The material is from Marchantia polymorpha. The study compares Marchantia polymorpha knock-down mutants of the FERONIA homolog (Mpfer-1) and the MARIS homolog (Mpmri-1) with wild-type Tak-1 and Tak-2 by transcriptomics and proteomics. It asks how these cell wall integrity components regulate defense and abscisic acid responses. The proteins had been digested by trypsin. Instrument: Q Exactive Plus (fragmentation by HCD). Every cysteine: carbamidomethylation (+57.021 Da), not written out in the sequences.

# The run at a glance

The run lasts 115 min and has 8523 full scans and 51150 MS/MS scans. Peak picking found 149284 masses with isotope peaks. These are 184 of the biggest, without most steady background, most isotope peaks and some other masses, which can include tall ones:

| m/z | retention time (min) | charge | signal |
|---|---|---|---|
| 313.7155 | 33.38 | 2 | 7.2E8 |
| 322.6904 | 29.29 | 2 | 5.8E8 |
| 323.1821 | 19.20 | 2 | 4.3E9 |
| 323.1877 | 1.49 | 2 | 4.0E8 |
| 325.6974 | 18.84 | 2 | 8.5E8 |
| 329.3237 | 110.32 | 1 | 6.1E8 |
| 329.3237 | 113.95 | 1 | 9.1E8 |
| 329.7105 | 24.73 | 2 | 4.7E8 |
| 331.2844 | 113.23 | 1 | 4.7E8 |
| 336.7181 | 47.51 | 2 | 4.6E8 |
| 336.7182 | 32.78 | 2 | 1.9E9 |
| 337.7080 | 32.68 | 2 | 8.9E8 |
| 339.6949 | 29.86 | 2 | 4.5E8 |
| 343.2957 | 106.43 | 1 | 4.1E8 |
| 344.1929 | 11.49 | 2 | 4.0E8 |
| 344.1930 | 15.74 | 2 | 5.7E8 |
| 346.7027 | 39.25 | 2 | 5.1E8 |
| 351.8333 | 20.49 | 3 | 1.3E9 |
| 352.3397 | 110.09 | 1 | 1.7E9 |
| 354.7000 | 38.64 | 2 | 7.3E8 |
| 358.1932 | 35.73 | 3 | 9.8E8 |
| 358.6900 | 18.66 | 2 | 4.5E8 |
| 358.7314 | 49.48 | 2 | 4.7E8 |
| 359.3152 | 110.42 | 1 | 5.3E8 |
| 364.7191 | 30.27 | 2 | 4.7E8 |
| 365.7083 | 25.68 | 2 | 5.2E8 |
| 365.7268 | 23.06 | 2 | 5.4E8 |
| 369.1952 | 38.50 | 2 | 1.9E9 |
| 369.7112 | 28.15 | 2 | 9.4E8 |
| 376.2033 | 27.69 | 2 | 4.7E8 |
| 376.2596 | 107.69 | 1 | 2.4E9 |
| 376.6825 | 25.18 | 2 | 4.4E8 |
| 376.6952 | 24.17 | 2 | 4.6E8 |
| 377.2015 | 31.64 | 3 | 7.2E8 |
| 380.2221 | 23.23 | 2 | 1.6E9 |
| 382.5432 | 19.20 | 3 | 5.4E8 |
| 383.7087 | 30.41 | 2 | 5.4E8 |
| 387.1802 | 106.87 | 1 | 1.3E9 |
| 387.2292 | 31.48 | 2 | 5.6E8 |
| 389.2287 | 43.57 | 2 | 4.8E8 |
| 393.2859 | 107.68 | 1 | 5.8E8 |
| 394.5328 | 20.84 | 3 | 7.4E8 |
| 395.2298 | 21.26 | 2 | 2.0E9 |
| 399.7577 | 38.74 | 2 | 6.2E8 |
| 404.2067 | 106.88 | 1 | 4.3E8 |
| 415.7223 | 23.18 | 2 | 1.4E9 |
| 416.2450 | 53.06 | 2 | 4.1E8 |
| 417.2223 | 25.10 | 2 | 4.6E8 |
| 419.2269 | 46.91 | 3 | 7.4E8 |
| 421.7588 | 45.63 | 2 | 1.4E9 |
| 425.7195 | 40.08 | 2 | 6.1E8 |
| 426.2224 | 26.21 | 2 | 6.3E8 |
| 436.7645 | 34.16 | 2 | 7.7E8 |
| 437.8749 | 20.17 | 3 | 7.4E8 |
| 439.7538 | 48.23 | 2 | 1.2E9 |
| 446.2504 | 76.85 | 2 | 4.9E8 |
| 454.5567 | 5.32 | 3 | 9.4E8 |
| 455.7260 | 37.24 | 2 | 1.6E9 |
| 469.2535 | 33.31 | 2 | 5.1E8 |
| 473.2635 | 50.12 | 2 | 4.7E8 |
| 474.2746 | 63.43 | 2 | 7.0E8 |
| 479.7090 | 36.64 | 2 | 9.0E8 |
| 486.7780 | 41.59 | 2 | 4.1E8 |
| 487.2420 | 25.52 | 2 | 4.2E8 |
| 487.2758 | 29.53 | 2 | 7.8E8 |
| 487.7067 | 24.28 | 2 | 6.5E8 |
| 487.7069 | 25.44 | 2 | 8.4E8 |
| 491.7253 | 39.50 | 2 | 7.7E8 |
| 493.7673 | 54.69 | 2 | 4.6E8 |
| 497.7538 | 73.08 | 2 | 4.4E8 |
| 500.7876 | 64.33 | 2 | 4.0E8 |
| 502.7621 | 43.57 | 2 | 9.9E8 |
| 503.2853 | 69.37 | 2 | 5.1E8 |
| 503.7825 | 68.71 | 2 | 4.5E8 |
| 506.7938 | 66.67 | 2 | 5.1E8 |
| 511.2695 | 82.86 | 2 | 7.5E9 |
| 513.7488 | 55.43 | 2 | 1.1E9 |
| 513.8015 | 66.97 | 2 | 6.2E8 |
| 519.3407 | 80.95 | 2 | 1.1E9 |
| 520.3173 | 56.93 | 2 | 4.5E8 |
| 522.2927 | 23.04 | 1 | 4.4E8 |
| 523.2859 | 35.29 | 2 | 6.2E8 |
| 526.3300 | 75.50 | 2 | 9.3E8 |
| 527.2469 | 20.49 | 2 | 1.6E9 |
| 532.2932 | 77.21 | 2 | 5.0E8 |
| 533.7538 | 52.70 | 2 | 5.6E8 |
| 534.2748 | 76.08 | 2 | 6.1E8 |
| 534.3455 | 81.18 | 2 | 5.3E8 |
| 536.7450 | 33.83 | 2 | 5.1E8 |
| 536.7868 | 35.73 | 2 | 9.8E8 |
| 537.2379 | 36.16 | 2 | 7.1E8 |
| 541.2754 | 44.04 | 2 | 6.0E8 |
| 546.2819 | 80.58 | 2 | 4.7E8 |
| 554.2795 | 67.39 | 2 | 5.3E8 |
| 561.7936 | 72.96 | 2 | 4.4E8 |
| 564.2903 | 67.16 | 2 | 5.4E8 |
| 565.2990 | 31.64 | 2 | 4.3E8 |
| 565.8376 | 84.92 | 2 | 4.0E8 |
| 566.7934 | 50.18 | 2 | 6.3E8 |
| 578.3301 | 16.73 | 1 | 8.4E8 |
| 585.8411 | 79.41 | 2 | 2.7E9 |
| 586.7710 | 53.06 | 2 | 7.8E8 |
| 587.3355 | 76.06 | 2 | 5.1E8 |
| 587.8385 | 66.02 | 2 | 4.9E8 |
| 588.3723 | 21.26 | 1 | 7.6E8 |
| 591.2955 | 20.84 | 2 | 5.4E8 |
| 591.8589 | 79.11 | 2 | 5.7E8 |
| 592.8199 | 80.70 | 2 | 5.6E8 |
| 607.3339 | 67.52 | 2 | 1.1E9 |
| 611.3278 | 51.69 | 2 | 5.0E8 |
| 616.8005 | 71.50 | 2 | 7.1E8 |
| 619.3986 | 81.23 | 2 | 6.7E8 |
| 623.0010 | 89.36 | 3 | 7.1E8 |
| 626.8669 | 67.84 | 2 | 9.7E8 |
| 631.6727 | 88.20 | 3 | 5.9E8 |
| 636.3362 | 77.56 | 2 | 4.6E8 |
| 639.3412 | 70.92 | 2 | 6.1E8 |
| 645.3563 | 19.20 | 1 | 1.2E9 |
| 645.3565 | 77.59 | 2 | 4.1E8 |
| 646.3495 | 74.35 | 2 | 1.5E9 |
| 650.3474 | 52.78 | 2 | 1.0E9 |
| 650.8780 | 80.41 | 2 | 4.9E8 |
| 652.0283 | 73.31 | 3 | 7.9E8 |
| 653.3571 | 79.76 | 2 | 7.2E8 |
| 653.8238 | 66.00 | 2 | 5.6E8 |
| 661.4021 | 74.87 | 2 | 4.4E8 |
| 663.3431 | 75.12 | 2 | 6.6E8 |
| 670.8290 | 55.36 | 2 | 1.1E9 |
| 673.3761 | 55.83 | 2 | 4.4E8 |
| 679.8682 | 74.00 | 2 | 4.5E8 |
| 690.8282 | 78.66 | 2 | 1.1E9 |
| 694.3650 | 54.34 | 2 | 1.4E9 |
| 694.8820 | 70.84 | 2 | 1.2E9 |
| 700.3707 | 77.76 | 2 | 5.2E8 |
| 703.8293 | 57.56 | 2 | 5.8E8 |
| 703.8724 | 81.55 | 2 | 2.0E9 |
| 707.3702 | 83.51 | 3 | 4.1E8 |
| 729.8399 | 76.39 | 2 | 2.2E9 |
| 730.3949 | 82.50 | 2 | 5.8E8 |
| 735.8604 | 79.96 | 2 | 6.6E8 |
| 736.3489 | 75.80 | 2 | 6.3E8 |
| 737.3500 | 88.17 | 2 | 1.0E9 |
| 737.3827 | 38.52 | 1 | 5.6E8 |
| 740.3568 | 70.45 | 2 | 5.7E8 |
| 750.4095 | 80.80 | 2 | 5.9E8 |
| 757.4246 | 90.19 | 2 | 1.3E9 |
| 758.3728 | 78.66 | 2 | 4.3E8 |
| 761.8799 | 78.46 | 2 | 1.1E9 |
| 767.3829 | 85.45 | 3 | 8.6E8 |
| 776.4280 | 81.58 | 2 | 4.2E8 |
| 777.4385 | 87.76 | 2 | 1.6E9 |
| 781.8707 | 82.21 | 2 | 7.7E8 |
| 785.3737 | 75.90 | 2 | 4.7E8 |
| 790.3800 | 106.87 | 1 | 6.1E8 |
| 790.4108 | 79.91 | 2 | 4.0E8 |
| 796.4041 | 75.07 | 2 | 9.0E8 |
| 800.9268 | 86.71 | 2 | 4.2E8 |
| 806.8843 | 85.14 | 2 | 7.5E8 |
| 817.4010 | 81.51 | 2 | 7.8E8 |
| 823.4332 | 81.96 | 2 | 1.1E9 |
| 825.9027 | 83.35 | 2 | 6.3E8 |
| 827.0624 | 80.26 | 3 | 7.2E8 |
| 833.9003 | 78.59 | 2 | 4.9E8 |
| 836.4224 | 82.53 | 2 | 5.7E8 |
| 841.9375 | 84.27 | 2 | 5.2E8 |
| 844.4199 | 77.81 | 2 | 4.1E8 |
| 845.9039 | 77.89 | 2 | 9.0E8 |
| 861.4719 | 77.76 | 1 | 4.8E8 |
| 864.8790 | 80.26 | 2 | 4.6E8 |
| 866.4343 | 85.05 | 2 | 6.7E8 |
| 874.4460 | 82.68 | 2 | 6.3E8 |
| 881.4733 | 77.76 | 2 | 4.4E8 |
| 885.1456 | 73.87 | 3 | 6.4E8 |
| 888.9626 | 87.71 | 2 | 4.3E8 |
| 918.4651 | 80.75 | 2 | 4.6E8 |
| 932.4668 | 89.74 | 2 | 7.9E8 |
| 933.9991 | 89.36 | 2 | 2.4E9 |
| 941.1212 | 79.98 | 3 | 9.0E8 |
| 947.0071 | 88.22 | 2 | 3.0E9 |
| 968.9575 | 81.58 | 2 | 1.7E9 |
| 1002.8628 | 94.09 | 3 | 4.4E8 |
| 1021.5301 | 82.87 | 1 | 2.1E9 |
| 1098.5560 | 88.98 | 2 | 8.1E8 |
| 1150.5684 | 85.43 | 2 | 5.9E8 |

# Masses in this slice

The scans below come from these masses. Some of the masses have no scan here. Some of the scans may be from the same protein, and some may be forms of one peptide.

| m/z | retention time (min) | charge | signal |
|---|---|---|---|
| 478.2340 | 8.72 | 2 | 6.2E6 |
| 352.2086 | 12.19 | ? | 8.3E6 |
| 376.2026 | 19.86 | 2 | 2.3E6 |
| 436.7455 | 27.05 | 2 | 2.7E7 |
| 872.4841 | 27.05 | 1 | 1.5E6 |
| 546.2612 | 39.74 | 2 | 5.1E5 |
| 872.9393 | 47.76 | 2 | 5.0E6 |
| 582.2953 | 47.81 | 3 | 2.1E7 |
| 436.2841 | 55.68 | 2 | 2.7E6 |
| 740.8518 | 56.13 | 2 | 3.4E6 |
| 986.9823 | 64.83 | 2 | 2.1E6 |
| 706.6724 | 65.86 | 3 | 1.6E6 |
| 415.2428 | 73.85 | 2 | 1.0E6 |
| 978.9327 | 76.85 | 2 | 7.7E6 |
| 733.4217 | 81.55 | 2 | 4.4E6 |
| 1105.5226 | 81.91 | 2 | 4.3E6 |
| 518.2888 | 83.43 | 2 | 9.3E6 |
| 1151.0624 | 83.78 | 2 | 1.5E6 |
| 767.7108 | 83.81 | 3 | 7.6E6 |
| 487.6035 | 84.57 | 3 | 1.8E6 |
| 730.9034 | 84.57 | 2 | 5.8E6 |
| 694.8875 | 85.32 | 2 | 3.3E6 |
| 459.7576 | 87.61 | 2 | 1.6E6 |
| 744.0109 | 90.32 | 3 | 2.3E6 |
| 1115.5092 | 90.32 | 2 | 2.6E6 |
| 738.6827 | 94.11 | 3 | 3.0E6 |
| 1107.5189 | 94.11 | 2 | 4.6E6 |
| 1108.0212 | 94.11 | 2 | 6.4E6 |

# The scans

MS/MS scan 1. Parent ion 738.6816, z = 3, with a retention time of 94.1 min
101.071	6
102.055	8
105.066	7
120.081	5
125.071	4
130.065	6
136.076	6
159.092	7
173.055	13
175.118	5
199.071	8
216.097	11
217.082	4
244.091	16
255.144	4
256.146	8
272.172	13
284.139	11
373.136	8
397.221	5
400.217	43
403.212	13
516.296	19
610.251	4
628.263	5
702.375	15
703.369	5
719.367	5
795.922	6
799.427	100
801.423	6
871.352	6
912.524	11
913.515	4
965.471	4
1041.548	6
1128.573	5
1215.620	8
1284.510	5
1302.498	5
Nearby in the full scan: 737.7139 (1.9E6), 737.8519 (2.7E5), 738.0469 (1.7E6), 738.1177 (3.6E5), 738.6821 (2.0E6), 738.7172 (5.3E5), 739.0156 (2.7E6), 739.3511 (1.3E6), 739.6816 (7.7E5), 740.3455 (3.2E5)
ID: DGAEGPTGWQSSELPWLMPR
Probability: 0.99
Interpreted peaks:
y1: 175.118
y2: 272.172
y3: 403.212
y4: 516.296
y5: 702.375
y6: 799.427
y6++: 400.217
y7: 912.524
y8: 1041.548
y9: 1128.573
y10: 1215.620
b2: 173.055
b3: 244.091
b4: 373.136
b7: 628.263
b9: 871.352
y2-NH3: 255.144
b7-H2O: 610.251
b13-H2O: 1284.510
a3: 216.097
int. SE-H2O: 199.071
int. SE: 217.082
int. PW-CO: 256.146
int. PW: 284.139
int. LPW: 397.221
immonium Q: 101.071
immonium E: 102.055
immonium W: 159.092

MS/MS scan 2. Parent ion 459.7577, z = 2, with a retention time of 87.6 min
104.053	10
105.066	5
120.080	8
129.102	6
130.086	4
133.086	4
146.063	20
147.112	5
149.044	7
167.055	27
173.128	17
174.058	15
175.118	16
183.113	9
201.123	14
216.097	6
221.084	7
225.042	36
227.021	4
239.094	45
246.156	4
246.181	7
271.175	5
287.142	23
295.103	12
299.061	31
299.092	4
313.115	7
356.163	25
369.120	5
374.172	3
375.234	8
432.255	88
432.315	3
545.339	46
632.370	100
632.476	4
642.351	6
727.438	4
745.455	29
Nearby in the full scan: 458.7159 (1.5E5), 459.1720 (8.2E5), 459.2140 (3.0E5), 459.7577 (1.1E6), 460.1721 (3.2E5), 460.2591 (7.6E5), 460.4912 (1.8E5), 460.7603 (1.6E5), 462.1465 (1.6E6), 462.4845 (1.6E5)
ID: [Acetyl]-MLSIGSLR
Probability: 0.99
Interpreted peaks:
y1: 175.118
y3: 375.234
y4: 432.255
y5: 545.339
y6: 632.370
y7: 745.455
b1: 174.058
b2: 287.142
b3: 374.172
y2-NH3: 271.175
y7-H2O: 727.438
b3-H2O: 356.163
a1: 146.063
int. LS-CO: 173.128
int. LS-H2O: 183.113
int. LS: 201.123
immonium M: 104.053

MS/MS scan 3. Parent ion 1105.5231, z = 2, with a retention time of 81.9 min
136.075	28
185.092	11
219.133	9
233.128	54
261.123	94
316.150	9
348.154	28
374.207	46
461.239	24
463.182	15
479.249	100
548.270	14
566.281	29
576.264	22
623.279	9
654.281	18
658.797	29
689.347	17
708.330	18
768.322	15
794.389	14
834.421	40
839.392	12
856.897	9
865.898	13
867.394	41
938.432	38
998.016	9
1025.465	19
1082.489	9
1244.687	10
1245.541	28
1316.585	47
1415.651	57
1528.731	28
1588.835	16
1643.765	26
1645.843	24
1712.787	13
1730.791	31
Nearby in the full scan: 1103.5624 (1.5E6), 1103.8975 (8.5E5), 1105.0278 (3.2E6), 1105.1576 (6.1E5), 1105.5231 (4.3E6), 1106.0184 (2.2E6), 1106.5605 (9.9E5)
ID: VSHSNEGGVASGYAVLDSPYLS at M+1
Probability: 0.99
Interpreted peaks:
y2: 219.133
y4: 479.249
y5: 566.281
y7: 794.389
b6: 654.281
b8: 768.322
b9: 867.394
b10: 938.432
b11: 1025.465
b12: 1082.489
b13: 1245.541
b13++: 623.279
b14: 1316.585
b14++: 658.797
b15: 1415.651
b15++: 708.330
b16: 1528.731
b17: 1643.765
b18: 1730.791
b18++: 865.898
y4-H2O: 461.239
y5-H2O: 548.270
b18-H2O: 1712.787
b18-H2O++: 856.897
int. SP: 185.092
int. PY-CO: 233.128
int. PY: 261.123
int. LDS: 316.150
int. SPY: 348.154
int. PYL: 374.207
int. DSPY: 463.182
immonium Y: 136.075

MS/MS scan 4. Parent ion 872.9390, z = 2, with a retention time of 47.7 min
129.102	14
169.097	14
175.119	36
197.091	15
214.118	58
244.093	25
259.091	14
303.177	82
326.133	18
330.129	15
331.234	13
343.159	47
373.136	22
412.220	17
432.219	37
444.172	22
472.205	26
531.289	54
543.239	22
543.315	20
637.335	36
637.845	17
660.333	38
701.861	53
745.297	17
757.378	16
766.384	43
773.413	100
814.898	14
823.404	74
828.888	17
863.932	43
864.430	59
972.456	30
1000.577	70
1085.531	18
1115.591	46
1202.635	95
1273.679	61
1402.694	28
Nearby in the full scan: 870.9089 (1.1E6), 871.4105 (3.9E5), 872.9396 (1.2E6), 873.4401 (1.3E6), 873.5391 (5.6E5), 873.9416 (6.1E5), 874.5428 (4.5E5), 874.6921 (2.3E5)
ID: VNEEASDKVLEVEQR
Probability: 0.99
Interpreted peaks:
y1: 175.119
y2: 303.177
y3: 432.219
y4: 531.289
y5: 660.333
y6: 773.413
y8: 1000.577
y9: 1115.591
y10: 1202.635
y11: 1273.679
y11++: 637.335
y12++: 701.861
y13++: 766.384
y14++: 823.404
b2: 214.118
b3: 343.159
b4: 472.205
b5: 543.239
b7: 745.297
b9: 972.456
b10: 1085.531
y13-H2O++: 757.378
y14-NH3++: 814.898
b2-NH3: 197.091
b3-NH3: 326.133
precursor-H2O++: 863.932
precursor-NH3++: 864.430
int. NE: 244.093
int. EE: 259.091
int. EEA: 330.129
int. NEE: 373.136
int. NEEA: 444.172

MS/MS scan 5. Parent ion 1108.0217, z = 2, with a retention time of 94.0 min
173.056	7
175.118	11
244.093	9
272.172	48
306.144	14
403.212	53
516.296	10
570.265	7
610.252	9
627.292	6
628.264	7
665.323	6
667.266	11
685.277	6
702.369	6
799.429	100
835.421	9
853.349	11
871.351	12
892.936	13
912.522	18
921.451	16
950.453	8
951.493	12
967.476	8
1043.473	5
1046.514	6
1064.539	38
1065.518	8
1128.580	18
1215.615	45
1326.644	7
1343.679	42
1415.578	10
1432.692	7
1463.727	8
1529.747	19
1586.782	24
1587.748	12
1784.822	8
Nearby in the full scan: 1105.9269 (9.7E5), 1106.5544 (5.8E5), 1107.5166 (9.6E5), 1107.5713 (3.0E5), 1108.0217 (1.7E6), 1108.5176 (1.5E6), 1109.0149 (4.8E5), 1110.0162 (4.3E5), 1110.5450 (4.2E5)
ID: DGAEGPTGWQSSELPWLMPR at M+1
Probability: 0.99
Interpreted peaks:
y1: 175.118
y2: 272.172
y3: 403.212
y4: 516.296
y5: 702.369
y6: 799.429
y7: 912.522
y9: 1128.580
y10: 1215.615
y11: 1343.679
y12: 1529.747
y13: 1586.782
y15++: 892.936
y16++: 921.451
b2: 173.056
b3: 244.093
b7: 628.264
b8: 685.277
b9: 871.351
y11-NH3: 1326.644
y14-H2O++: 835.421
b7-H2O: 610.252
b8-H2O: 667.266
b9-H2O: 853.349
int. PTGWQ: 570.265

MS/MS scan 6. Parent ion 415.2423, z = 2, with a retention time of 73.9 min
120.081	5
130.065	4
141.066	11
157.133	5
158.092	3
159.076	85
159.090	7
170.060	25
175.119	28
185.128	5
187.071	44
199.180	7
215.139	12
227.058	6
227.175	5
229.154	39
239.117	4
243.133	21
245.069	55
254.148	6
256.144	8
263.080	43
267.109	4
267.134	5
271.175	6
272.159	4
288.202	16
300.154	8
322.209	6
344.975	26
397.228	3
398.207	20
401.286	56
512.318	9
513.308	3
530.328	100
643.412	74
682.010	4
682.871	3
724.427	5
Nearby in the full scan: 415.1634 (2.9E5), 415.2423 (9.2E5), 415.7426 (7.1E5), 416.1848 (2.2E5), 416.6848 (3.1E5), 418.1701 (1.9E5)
ID: DALELLR
Probability: 0.99
Interpreted peaks:
y1: 175.119
y2: 288.202
y3: 401.286
y4: 530.328
y5: 643.412
y5++: 322.209
b2: 187.071
b3: 300.154
y1-NH3: 158.092
y2-NH3: 271.175
y4-H2O: 512.318
a2: 159.076
a3: 272.159
int. AL-CO: 157.133
int. AL: 185.128
int. LL-CO: 199.180
int. LE-CO: 215.139
int. LL: 227.175
int. LE: 243.133

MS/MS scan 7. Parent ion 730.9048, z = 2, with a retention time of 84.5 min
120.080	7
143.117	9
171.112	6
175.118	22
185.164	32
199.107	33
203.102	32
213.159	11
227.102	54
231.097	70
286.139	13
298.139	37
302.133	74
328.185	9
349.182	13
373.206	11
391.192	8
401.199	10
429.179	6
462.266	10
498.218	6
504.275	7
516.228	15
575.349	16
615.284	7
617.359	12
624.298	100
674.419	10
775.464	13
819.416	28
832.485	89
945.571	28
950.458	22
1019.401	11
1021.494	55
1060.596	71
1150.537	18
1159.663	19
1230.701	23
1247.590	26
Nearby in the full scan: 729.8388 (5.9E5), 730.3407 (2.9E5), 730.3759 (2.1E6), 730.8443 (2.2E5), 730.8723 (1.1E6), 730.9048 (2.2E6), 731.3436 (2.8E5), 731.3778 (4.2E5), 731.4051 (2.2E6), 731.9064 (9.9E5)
ID: TEAVDIGTVLLSSR
Probability: 0.99
Interpreted peaks:
y1: 175.118
y3: 349.182
y4: 462.266
y5: 575.349
y6: 674.419
y7: 775.464
y8: 832.485
y9: 945.571
y10: 1060.596
y11: 1159.663
y12: 1230.701
b2: 231.097
b3: 302.133
b4: 401.199
b5: 516.228
b5-H2O: 498.218
a2: 203.102
a4: 373.206
int. AV-CO: 143.117
int. AV: 171.112
int. VL-CO: 185.164
int. VL: 213.159
int. AVD: 286.139
int. VDI: 328.185

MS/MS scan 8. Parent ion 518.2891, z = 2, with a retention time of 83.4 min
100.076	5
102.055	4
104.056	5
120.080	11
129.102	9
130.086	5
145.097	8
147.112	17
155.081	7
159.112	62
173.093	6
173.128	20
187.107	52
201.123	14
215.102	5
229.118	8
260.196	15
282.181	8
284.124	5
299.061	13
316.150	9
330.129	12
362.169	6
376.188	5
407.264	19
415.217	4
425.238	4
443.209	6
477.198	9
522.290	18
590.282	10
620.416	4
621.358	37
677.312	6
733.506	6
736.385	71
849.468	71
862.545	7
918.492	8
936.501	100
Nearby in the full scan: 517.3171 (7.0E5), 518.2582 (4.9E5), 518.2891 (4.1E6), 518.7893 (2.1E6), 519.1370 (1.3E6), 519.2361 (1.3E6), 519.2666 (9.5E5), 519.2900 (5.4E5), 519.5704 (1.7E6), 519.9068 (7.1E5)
ID: VSLDVDFLK
Probability: 0.99
Interpreted peaks:
y1: 147.112
y2: 260.196
y3: 407.264
y4: 522.290
y5: 621.358
y6: 736.385
y7: 849.468
y7++: 425.238
y8: 936.501
b2: 187.107
b4: 415.217
y1-H2O: 129.102
y1-NH3: 130.086
y8-H2O: 918.492
b3-H2O: 282.181
a2: 159.112
int. SL-CO: 173.128
int. SL: 201.123
int. DV: 215.102
int. LD: 229.118
int. SLD: 316.150
int. DVD: 330.129
int. VDF: 362.169
int. DFL: 376.188
int. LDVD: 443.209
int. DVDF: 477.198
immonium F: 120.080

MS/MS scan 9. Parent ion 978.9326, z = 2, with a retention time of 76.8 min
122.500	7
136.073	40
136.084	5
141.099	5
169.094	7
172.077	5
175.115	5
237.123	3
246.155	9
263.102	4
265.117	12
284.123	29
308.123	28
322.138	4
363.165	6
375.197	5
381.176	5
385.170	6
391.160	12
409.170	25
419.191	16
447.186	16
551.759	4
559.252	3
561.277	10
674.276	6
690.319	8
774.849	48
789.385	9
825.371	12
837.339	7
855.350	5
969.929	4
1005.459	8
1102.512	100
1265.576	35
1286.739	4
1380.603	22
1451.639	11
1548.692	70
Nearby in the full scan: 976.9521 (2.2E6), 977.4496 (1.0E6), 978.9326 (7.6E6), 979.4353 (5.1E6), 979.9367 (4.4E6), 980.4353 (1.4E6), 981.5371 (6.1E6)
ID: SGYTPADYPSEVEWEAR
Probability: 0.99
Interpreted peaks:
y2: 246.155
y3: 375.197
y4: 561.277
y5: 690.319
y6: 789.385
y8: 1005.459
y9: 1102.512
y9++: 551.759
y10: 1265.576
y11: 1380.603
y12: 1451.639
y13: 1548.692
y13++: 774.849
y14++: 825.371
b3: 308.123
b4: 409.170
b8: 855.350
b4-H2O: 391.160
b6-H2O: 559.252
b7-H2O: 674.276
b8-H2O: 837.339
a4: 381.176
precursor-H2O++: 969.929
int. YT-CO: 237.123
int. YT: 265.117
int. PAD: 284.123
int. GYT: 322.138
int. TPAD: 385.170
int. GYTP: 419.191
int. PADY: 447.186
immonium Y: 136.073

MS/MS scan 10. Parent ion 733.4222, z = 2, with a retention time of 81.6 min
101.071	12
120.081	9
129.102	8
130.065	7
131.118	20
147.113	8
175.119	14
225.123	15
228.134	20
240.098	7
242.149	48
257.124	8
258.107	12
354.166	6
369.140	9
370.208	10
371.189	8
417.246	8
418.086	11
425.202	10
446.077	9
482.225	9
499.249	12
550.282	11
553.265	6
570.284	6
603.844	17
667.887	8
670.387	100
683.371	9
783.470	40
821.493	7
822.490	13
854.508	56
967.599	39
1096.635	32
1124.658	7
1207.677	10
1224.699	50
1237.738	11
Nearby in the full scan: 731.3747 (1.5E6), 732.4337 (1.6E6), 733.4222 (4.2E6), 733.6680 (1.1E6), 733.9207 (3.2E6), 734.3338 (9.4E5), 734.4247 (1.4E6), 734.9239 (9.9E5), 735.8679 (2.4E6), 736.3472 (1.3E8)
ID: IQQELALPGVLER
Probability: 0.99
Interpreted peaks:
y1: 175.119
y3: 417.246
y6: 670.387
y7: 783.470
y8: 854.508
y9: 967.599
y10: 1096.635
y11: 1224.699
b2: 242.149
b3: 370.208
b4: 499.249
b6: 683.371
y11-NH3: 1207.677
y11-H2O++: 603.844
b2-NH3: 225.123
b4-NH3: 482.225
int. QE-H2O: 240.098
int. QQ: 257.124
int. QE: 258.107
int. QEL: 371.189
immonium Q: 101.071

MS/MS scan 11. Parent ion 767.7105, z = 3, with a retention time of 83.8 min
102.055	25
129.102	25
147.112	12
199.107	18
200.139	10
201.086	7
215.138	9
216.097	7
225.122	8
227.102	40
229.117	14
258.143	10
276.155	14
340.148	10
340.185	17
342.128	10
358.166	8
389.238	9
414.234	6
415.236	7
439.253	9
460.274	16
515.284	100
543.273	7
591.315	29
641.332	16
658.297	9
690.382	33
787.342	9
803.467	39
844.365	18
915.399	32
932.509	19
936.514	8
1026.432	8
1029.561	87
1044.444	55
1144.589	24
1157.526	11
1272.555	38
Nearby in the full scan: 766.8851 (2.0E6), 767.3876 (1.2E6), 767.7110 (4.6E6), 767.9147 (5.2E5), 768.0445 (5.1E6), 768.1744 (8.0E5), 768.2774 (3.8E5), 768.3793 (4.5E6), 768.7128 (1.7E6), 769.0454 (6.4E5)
ID: AKVDEDEGAELDPELVMAIEK
Probability: 0.99
Interpreted peaks:
y1: 147.112
y2: 276.155
y3: 389.238
y4: 460.274
y5: 591.315
y6: 690.382
y7: 803.467
y8: 932.509
y9: 1029.561
y9++: 515.284
y10: 1144.589
b2: 200.139
b4: 414.234
b5: 543.273
b6: 658.297
b7: 787.342
b8: 844.365
b9: 915.399
b10: 1044.444
b11: 1157.526
b12: 1272.555
y1-H2O: 129.102
y2-H2O: 258.143
b4-NH3++: 199.107
b10-H2O: 1026.432
int. AE: 201.086
int. PE: 227.102
int. LD: 229.117
int. PEL: 340.185
int. DPE: 342.128
int. LVMA: 415.236
int. PELV: 439.253
int. PELVMA: 641.332
immonium E: 102.055

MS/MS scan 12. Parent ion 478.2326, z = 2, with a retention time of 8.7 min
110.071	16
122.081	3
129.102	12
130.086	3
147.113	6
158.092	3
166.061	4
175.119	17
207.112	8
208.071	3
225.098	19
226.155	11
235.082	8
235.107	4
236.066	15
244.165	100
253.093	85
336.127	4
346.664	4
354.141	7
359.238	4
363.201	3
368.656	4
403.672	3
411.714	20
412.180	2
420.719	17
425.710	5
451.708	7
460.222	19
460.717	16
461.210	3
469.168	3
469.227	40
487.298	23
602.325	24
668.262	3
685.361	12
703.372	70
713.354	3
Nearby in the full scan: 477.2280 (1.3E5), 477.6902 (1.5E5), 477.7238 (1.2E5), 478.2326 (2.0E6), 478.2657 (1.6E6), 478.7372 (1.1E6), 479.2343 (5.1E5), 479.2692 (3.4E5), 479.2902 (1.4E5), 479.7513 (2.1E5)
ID: DHTDQALR
Probability: 0.99
Interpreted peaks:
y1: 175.119
y3: 359.238
y4: 487.298
y5: 602.325
y6: 703.372
y7++: 420.719
b2: 253.093
b3: 354.141
b4: 469.168
b6: 668.262
y1-NH3: 158.092
y6-H2O: 685.361
y7-H2O++: 411.714
b2-H2O: 235.082
b3-H2O: 336.127
a2: 225.098
precursor-H2O++: 469.227
immonium H: 110.071

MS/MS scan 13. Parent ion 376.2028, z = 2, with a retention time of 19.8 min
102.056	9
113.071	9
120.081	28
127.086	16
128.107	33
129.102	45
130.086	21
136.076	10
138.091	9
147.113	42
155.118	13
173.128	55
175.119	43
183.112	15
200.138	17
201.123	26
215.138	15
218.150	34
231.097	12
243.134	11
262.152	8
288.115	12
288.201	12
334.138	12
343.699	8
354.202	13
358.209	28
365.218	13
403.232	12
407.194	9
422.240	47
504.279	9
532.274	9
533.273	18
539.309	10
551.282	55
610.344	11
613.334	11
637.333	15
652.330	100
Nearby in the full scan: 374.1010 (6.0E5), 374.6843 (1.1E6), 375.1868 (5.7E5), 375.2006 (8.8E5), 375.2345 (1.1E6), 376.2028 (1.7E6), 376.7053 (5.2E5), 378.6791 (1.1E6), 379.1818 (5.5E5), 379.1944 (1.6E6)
ID: VTEGFAK
Probability: 0.99
Interpreted peaks:
y1: 147.113
y2: 218.150
y3: 365.218
y4: 422.240
y5: 551.282
y6: 652.330
b2: 201.123
y1-H2O: 129.102
y1-NH3: 130.086
y2-H2O: 200.138
y5-H2O: 533.273
b2-H2O: 183.112
a2: 173.128
int. TE: 231.097
int. EGF: 334.138
immonium E: 102.056
immonium F: 120.081

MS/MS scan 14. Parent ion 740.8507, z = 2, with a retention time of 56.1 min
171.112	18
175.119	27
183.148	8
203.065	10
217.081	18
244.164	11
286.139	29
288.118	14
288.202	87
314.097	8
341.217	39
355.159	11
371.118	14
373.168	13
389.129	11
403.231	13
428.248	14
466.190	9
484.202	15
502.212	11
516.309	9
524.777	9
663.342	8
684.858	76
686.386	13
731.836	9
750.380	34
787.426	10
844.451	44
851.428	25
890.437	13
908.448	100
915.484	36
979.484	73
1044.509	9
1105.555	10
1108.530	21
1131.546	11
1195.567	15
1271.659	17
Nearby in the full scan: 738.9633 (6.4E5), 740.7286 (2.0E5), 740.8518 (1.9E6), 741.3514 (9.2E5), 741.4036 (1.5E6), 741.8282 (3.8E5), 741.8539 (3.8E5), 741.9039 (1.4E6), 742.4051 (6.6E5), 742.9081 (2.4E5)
ID: LGDSEAGTSM[Oxidation]LDIR
Probability: 0.99
Interpreted peaks:
y1: 175.119
y2: 288.202
y3: 403.231
y4: 516.309
y5: 663.342
y6: 750.380
y7: 851.428
y8: 908.448
y9: 979.484
y10: 1108.530
y11: 1195.567
b2: 171.112
b3: 286.139
b4: 373.168
b5: 502.212
y6-CH4SO: 686.386
y7-CH4SO: 787.426
y8-CH4SO: 844.451
y8-H2O: 890.437
y9-CH4SO: 915.484
b4-H2O: 355.159
b5-H2O: 484.202
precursor-H2O++: 731.836
int. DS: 203.065
int. SE: 217.081
int. SEA: 288.118
int. GDSE: 389.129

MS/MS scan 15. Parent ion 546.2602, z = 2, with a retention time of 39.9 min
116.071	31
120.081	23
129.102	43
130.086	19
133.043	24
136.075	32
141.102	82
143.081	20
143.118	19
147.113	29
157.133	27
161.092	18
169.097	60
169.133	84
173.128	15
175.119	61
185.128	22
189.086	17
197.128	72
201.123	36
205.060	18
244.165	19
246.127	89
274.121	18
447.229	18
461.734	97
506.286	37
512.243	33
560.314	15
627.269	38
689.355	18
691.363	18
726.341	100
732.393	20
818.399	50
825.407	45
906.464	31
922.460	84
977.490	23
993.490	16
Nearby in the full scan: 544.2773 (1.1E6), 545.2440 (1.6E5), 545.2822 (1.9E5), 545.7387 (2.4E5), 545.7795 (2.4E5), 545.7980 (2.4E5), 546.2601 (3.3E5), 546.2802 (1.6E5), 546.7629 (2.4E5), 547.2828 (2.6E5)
ID: CLEELSNAR
Probability: 0.90
Interpreted peaks:
y1: 175.119
y4: 447.229
y5: 560.314
y6: 689.355
y7: 818.399
b2: 274.121
a1: 133.043
a2: 246.127

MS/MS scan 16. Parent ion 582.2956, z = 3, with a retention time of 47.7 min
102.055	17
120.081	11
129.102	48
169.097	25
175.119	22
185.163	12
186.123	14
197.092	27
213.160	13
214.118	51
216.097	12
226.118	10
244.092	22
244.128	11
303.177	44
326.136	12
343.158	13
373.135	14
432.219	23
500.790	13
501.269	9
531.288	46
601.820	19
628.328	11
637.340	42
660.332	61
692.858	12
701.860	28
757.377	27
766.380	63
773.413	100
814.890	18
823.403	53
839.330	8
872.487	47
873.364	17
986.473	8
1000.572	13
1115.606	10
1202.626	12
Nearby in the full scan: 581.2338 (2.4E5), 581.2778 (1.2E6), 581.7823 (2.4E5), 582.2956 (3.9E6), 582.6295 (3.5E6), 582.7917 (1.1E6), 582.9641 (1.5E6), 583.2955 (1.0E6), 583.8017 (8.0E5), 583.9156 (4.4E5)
The same neutral mass as scan 4, in a different charge state and at about the same time. Shared peaks include that scan's y6, y8, y9, y10, y11++, y12++, y13++ and y14++.
ID: VNEEASDKVLEVEQR
Probability: 0.99
Interpreted peaks:
y1: 175.119
y2: 303.177
y3: 432.219
y4: 531.288
y5: 660.332
y6: 773.413
y7: 872.487
y8: 1000.572
y8++: 500.790
y9: 1115.606
y10: 1202.626
y10++: 601.820
y11++: 637.340
y12++: 701.860
y13++: 766.380
y14++: 823.403
b2: 214.118
b3: 343.158
y11-H2O++: 628.328
y12-H2O++: 692.858
y13-H2O++: 757.377
y14-NH3++: 814.890
b2-NH3: 197.092
b3-NH3: 326.136
a2: 186.123
int. VL-CO: 185.163
int. VL: 213.160
int. NE-CO: 216.097
int. NE: 244.092
int. DK: 244.128
int. NEE: 373.135
immonium E: 102.055

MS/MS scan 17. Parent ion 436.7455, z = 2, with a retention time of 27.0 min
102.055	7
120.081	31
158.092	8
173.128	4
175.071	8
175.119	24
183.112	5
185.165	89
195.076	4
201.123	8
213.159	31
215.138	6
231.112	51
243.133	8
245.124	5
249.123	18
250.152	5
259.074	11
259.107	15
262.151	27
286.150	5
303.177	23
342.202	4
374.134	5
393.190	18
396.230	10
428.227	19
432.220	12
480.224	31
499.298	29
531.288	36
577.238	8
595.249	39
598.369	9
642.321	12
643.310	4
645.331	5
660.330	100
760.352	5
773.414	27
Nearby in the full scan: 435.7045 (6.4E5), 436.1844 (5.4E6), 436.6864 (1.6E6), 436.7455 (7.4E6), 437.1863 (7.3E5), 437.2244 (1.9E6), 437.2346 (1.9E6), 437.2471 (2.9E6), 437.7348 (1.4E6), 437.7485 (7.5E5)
Against scan 4, the neutral mass is about 872.39 Da lighter. The peaks in common include that scan's y1, y2, y3, y4, y5 and y6.
ID: VLEVEQR
Probability: 0.99
Interpreted peaks:
y1: 175.119
y2: 303.177
y3: 432.220
y4: 531.288
y5: 660.330
y6: 773.414
b2: 213.159
b3: 342.202
y1-NH3: 158.092
y2-NH3: 286.150
y5-H2O: 642.321
a2: 185.165
precursor-NH3++: 428.227
int. LE-CO: 215.138
int. LE: 243.133
immonium E: 102.055

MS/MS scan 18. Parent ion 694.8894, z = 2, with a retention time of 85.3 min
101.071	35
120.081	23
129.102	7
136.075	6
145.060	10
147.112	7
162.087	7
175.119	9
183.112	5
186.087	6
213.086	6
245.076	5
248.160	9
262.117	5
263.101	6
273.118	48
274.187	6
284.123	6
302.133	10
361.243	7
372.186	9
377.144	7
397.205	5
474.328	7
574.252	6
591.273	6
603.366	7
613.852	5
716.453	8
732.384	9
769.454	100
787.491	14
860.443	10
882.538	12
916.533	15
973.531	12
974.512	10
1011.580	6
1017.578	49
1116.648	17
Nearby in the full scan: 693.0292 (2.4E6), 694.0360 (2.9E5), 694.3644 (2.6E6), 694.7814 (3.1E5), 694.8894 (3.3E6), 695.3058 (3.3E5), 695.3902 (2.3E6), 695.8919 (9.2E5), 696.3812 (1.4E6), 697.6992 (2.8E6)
ID: SGQVTEALELLTK
Probability: 0.90
Interpreted peaks:
y1: 147.112
y2: 248.160
y3: 361.243
y4: 474.328
y5: 603.366
y6: 716.453
y7: 787.491
y8: 916.533
y9: 1017.578
y10: 1116.648
b2: 145.060
b3: 273.118
b4: 372.186
y1-H2O: 129.102
y11-H2O++: 613.852
int. TEA-H2O: 284.123
int. TEA: 302.133
immonium Q: 101.071
Apparently also in the isolation window: GGFDELPGLVEVR/2 at m/z 694.36, with y1 175.119, b3 262.117, y2 274.187, b4 377.144, y7 769.454, y8 882.538, y9 1011.580

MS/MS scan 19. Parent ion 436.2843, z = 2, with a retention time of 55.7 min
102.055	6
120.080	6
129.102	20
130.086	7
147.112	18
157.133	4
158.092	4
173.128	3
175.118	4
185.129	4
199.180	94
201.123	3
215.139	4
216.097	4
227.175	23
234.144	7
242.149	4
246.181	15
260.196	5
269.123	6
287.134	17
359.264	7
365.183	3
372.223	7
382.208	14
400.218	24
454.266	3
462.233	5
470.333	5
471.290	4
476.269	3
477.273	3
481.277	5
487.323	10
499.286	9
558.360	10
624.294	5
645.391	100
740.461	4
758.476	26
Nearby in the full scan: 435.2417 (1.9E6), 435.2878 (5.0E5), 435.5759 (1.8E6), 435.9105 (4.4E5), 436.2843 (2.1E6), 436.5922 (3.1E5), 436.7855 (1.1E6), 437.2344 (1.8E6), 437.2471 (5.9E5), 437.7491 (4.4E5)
ID: ILSAGALVK
Probability: 0.99
Interpreted peaks:
y1: 147.112
y2: 246.181
y3: 359.264
y5: 487.323
y6: 558.360
y7: 645.391
y8: 758.476
b2: 227.175
y1-H2O: 129.102
y1-NH3: 130.086
y8-H2O: 740.461
a2: 199.180
int. AL-CO: 157.133
int. LS-CO: 173.128
int. AL: 185.129
int. LS: 201.123
int. SAG: 216.097
int. GAL: 242.149
int. SAGA: 287.134

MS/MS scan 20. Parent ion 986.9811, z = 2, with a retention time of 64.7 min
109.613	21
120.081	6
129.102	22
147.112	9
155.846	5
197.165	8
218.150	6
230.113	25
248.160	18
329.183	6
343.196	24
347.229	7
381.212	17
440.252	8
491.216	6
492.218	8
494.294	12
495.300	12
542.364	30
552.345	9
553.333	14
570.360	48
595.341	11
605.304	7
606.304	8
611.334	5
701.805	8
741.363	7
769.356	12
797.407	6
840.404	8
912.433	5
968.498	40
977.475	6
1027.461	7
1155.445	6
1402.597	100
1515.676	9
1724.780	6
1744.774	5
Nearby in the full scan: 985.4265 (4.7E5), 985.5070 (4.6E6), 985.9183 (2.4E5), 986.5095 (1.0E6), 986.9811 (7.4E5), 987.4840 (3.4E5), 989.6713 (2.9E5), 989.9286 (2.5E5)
ID: KVTQIPYDDDSDTFVTK at M+1
Probability: 0.99
Interpreted peaks:
y1: 147.112
y2: 248.160
y3: 347.229
y4: 494.294
y5: 595.341
y7: 797.407
y8: 912.433
y9: 1027.461
y12: 1402.597
y12++: 701.805
y13: 1515.676
y15: 1744.774
b5: 570.360
b15: 1724.780
y1-H2O: 129.102
b4-NH3: 440.252
b5-H2O: 552.345
b5-NH3: 553.333
a5: 542.364
precursor-H2O++: 977.475
int. TQ: 230.113
int. VTQ: 329.183
int. TQI: 343.196
immonium F: 120.081

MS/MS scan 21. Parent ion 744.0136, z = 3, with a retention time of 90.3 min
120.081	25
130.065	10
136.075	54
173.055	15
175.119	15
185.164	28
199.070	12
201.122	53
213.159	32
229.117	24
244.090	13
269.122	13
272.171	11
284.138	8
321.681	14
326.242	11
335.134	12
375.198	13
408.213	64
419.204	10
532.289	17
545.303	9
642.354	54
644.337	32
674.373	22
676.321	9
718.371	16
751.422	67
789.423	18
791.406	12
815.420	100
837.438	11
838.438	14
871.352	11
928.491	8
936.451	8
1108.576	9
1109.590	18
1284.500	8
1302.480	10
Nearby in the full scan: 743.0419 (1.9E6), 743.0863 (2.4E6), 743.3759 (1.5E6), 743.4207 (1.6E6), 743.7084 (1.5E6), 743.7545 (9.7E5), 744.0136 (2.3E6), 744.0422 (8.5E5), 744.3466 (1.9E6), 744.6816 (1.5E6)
Relative to scan 1, the neutral mass is about 16.00 Da heavier. The peaks in common include that scan's b2, b3, b9, y1 and y2. Moved by the same mass, divided by the ion's charge: scan 1's y3 to 419.204, y4 to 532.289, y5 to 718.371, y6 to 815.420, y6++ to 408.213.
ID: DGAEGPTGWQSSELPWLM[Oxidation]PR
Probability: 0.99
Interpreted peaks:
y1: 175.119
y2: 272.171
y3: 419.204
y4: 532.289
y5: 718.371
y6: 815.420
y6++: 408.213
y7: 928.491
b2: 173.055
b3: 244.090
b9: 871.352
y6-CH4SO: 751.422
b13-H2O: 1284.500

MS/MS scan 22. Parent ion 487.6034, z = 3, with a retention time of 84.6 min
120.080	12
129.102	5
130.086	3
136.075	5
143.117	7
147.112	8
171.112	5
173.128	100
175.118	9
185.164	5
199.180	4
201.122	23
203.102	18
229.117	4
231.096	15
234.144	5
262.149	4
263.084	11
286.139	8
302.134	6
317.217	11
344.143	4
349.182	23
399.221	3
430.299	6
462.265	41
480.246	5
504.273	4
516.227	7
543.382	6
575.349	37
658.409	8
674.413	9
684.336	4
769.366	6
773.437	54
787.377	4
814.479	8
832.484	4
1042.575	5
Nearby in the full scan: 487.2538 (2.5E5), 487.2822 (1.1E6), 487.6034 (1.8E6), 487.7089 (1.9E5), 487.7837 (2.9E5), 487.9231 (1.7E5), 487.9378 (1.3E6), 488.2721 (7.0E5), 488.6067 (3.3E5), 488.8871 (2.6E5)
The same neutral mass as scan 7, at another charge and at about the same time. Recurring here: that scan's b3, b5, y1, y3, y4, y5, y6 and y8.
ID: TEAVDIGTVLLSSR
Probability: 0.99
Interpreted peaks:
y1: 175.118
y2: 262.149
y3: 349.182
y4: 462.265
y5: 575.349
y6: 674.413
y8: 832.484
b2: 231.096
b3: 302.134
b5: 516.227
b8: 787.377
y8-H2O: 814.479
y10-H2O: 1042.575
b8-H2O: 769.366
a2: 203.102
int. AVD: 286.139
int. AVDI: 399.221

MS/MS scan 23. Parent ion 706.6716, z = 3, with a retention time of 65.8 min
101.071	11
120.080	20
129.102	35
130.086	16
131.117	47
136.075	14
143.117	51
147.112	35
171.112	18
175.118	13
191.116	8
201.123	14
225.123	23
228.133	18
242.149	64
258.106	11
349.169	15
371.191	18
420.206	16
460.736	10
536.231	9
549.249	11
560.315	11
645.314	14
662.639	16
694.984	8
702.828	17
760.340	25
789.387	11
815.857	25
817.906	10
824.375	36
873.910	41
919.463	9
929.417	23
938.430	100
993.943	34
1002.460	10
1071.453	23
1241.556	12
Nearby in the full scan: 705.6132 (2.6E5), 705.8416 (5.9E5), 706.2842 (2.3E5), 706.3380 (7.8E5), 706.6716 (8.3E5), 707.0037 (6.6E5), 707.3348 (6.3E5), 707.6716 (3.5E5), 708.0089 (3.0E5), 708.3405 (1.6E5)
ID: LQEVQDDLERVNEEASDK at M+1
Probability: 0.99
Interpreted peaks:
y1: 147.112
y3: 349.169
y4: 420.206
y5: 549.249
y11++: 645.314
y12++: 702.828
y13++: 760.340
y14++: 824.375
y15++: 873.910
y16++: 938.430
y17++: 1002.460
b2: 242.149
b3: 371.191
y1-H2O: 129.102
y1-NH3: 130.086
y14-NH3++: 815.857
y16-H2O++: 929.417
y17-NH3++: 993.943
b2-NH3: 225.123
int. VQ: 228.133
int. QE: 258.106
immonium Q: 101.071

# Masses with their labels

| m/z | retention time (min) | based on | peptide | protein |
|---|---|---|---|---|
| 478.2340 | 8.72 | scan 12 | DHTDQALR | Pentacotripeptide-repeat region of PRORP domain-containing protein (A0A176VNS6) |
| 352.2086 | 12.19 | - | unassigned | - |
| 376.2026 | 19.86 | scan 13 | VTEGFAK | glutathione synthase (A0A176WJ53) |
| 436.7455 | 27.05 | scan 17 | VLEVEQR | Uncharacterized protein (A0AAF6B3R1) |
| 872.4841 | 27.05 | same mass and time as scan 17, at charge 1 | VLEVEQR | Uncharacterized protein (A0AAF6B3R1) |
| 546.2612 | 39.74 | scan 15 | CLEELSNAR | Tetratricopeptide repeat protein 37 (A0AAF6AUE3) |
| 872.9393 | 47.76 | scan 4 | VNEEASDKVLEVEQR | Uncharacterized protein (A0AAF6B3R1) |
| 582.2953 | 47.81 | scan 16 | VNEEASDKVLEVEQR | Uncharacterized protein (A0AAF6B3R1) |
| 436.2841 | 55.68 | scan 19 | ILSAGALVK | Pentacotripeptide-repeat region of PRORP domain-containing protein (A0A176VNS6) |
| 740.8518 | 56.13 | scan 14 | LGDSEAGTSM[Oxidation]LDIR | Rhodanese domain-containing protein (A0AAF6BF53) |
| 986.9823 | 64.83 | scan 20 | KVTQIPYDDDSDTFVTK at M+1 | Rhodanese domain-containing protein (A0AAF6BF53) |
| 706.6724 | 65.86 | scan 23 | LQEVQDDLERVNEEASDK at M+1 | Uncharacterized protein (A0AAF6B3R1) |
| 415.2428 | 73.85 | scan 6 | DALELLR | Tetratricopeptide repeat protein 37 (A0AAF6AUE3) |
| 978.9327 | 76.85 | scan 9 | SGYTPADYPSEVEWEAR | glutathione synthase (A0A176WJ53) |
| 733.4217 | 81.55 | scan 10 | IQQELALPGVLER | glutathione synthase (A0A176WJ53) |
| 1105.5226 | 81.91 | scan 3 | VSHSNEGGVASGYAVLDSPYLS at M+1 | glutathione synthase (A0A176WJ53) |
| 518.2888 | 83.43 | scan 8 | VSLDVDFLK | glutathione synthase (A0A176WJ53) |
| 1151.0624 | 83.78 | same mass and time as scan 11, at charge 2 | AKVDEDEGAELDPELVMAIEK | Uncharacterized protein (A0AAF6B3R1) |
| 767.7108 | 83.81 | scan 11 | AKVDEDEGAELDPELVMAIEK | Uncharacterized protein (A0AAF6B3R1) |
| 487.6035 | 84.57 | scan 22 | TEAVDIGTVLLSSR | TRAF-type domain-containing protein (A0A176VLF5) |
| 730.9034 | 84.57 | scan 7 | TEAVDIGTVLLSSR | TRAF-type domain-containing protein (A0A176VLF5) |
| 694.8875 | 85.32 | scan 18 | SGQVTEALELLTK | Pentacotripeptide-repeat region of PRORP domain-containing protein (A0A176VNS6) |
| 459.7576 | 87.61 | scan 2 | [Acetyl]-MLSIGSLR | TRAF-type domain-containing protein (A0A176VLF5) |
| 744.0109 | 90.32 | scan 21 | DGAEGPTGWQSSELPWLM[Oxidation]PR | Rhodanese domain-containing protein (A0AAF6BF53) |
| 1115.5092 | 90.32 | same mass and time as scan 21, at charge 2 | DGAEGPTGWQSSELPWLM[Oxidation]PR | Rhodanese domain-containing protein (A0AAF6BF53) |
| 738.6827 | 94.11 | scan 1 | DGAEGPTGWQSSELPWLMPR | Rhodanese domain-containing protein (A0AAF6BF53) |
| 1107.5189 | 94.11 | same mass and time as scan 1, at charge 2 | DGAEGPTGWQSSELPWLMPR | Rhodanese domain-containing protein (A0AAF6BF53) |
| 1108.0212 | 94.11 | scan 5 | DGAEGPTGWQSSELPWLMPR at M+1 | Rhodanese domain-containing protein (A0AAF6BF53) |

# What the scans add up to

- Scans 1, 5, 14, 20 and 21: 3 peptides of Rhodanese domain-containing protein (Mp_5g05200, A0AAF6BF53). These scans cover residues 179-192, 211-227 and 270-289 of its 533 residues.
- Scans 2, 7 and 22: 2 peptides of TRAF-type domain-containing protein (AXG93_517s1090, A0A176VLF5). These scans cover residues 1-8 and 350-363 of its 418 residues.
- Scans 3, 8, 9, 10 and 13: 5 peptides of glutathione synthase (AXG93_399s1130, A0A176WJ53). These scans cover residues 295-303, 399-405, 484-500, 524-536 and 669-690 of its 690 residues.
- Scans 4, 11, 16, 17 and 23: 4 peptides of Uncharacterized protein (Mp_3g22840, A0AAF6B3R1). These scans cover residues 8-53 of its 267 residues.
- Scans 6 and 15: 2 peptides of Tetratricopeptide repeat protein 37 (Mp_1g26080, A0AAF6AUE3). These scans cover residues 790-796 and 1484-1492 of its 1715 residues.
- Scans 12, 18 and 19: 3 peptides of Pentacotripeptide-repeat region of PRORP domain-containing protein (AXG93_731s1110, A0A176VNS6). These scans cover residues 500-507, 542-550 and 725-737 of its 844 residues.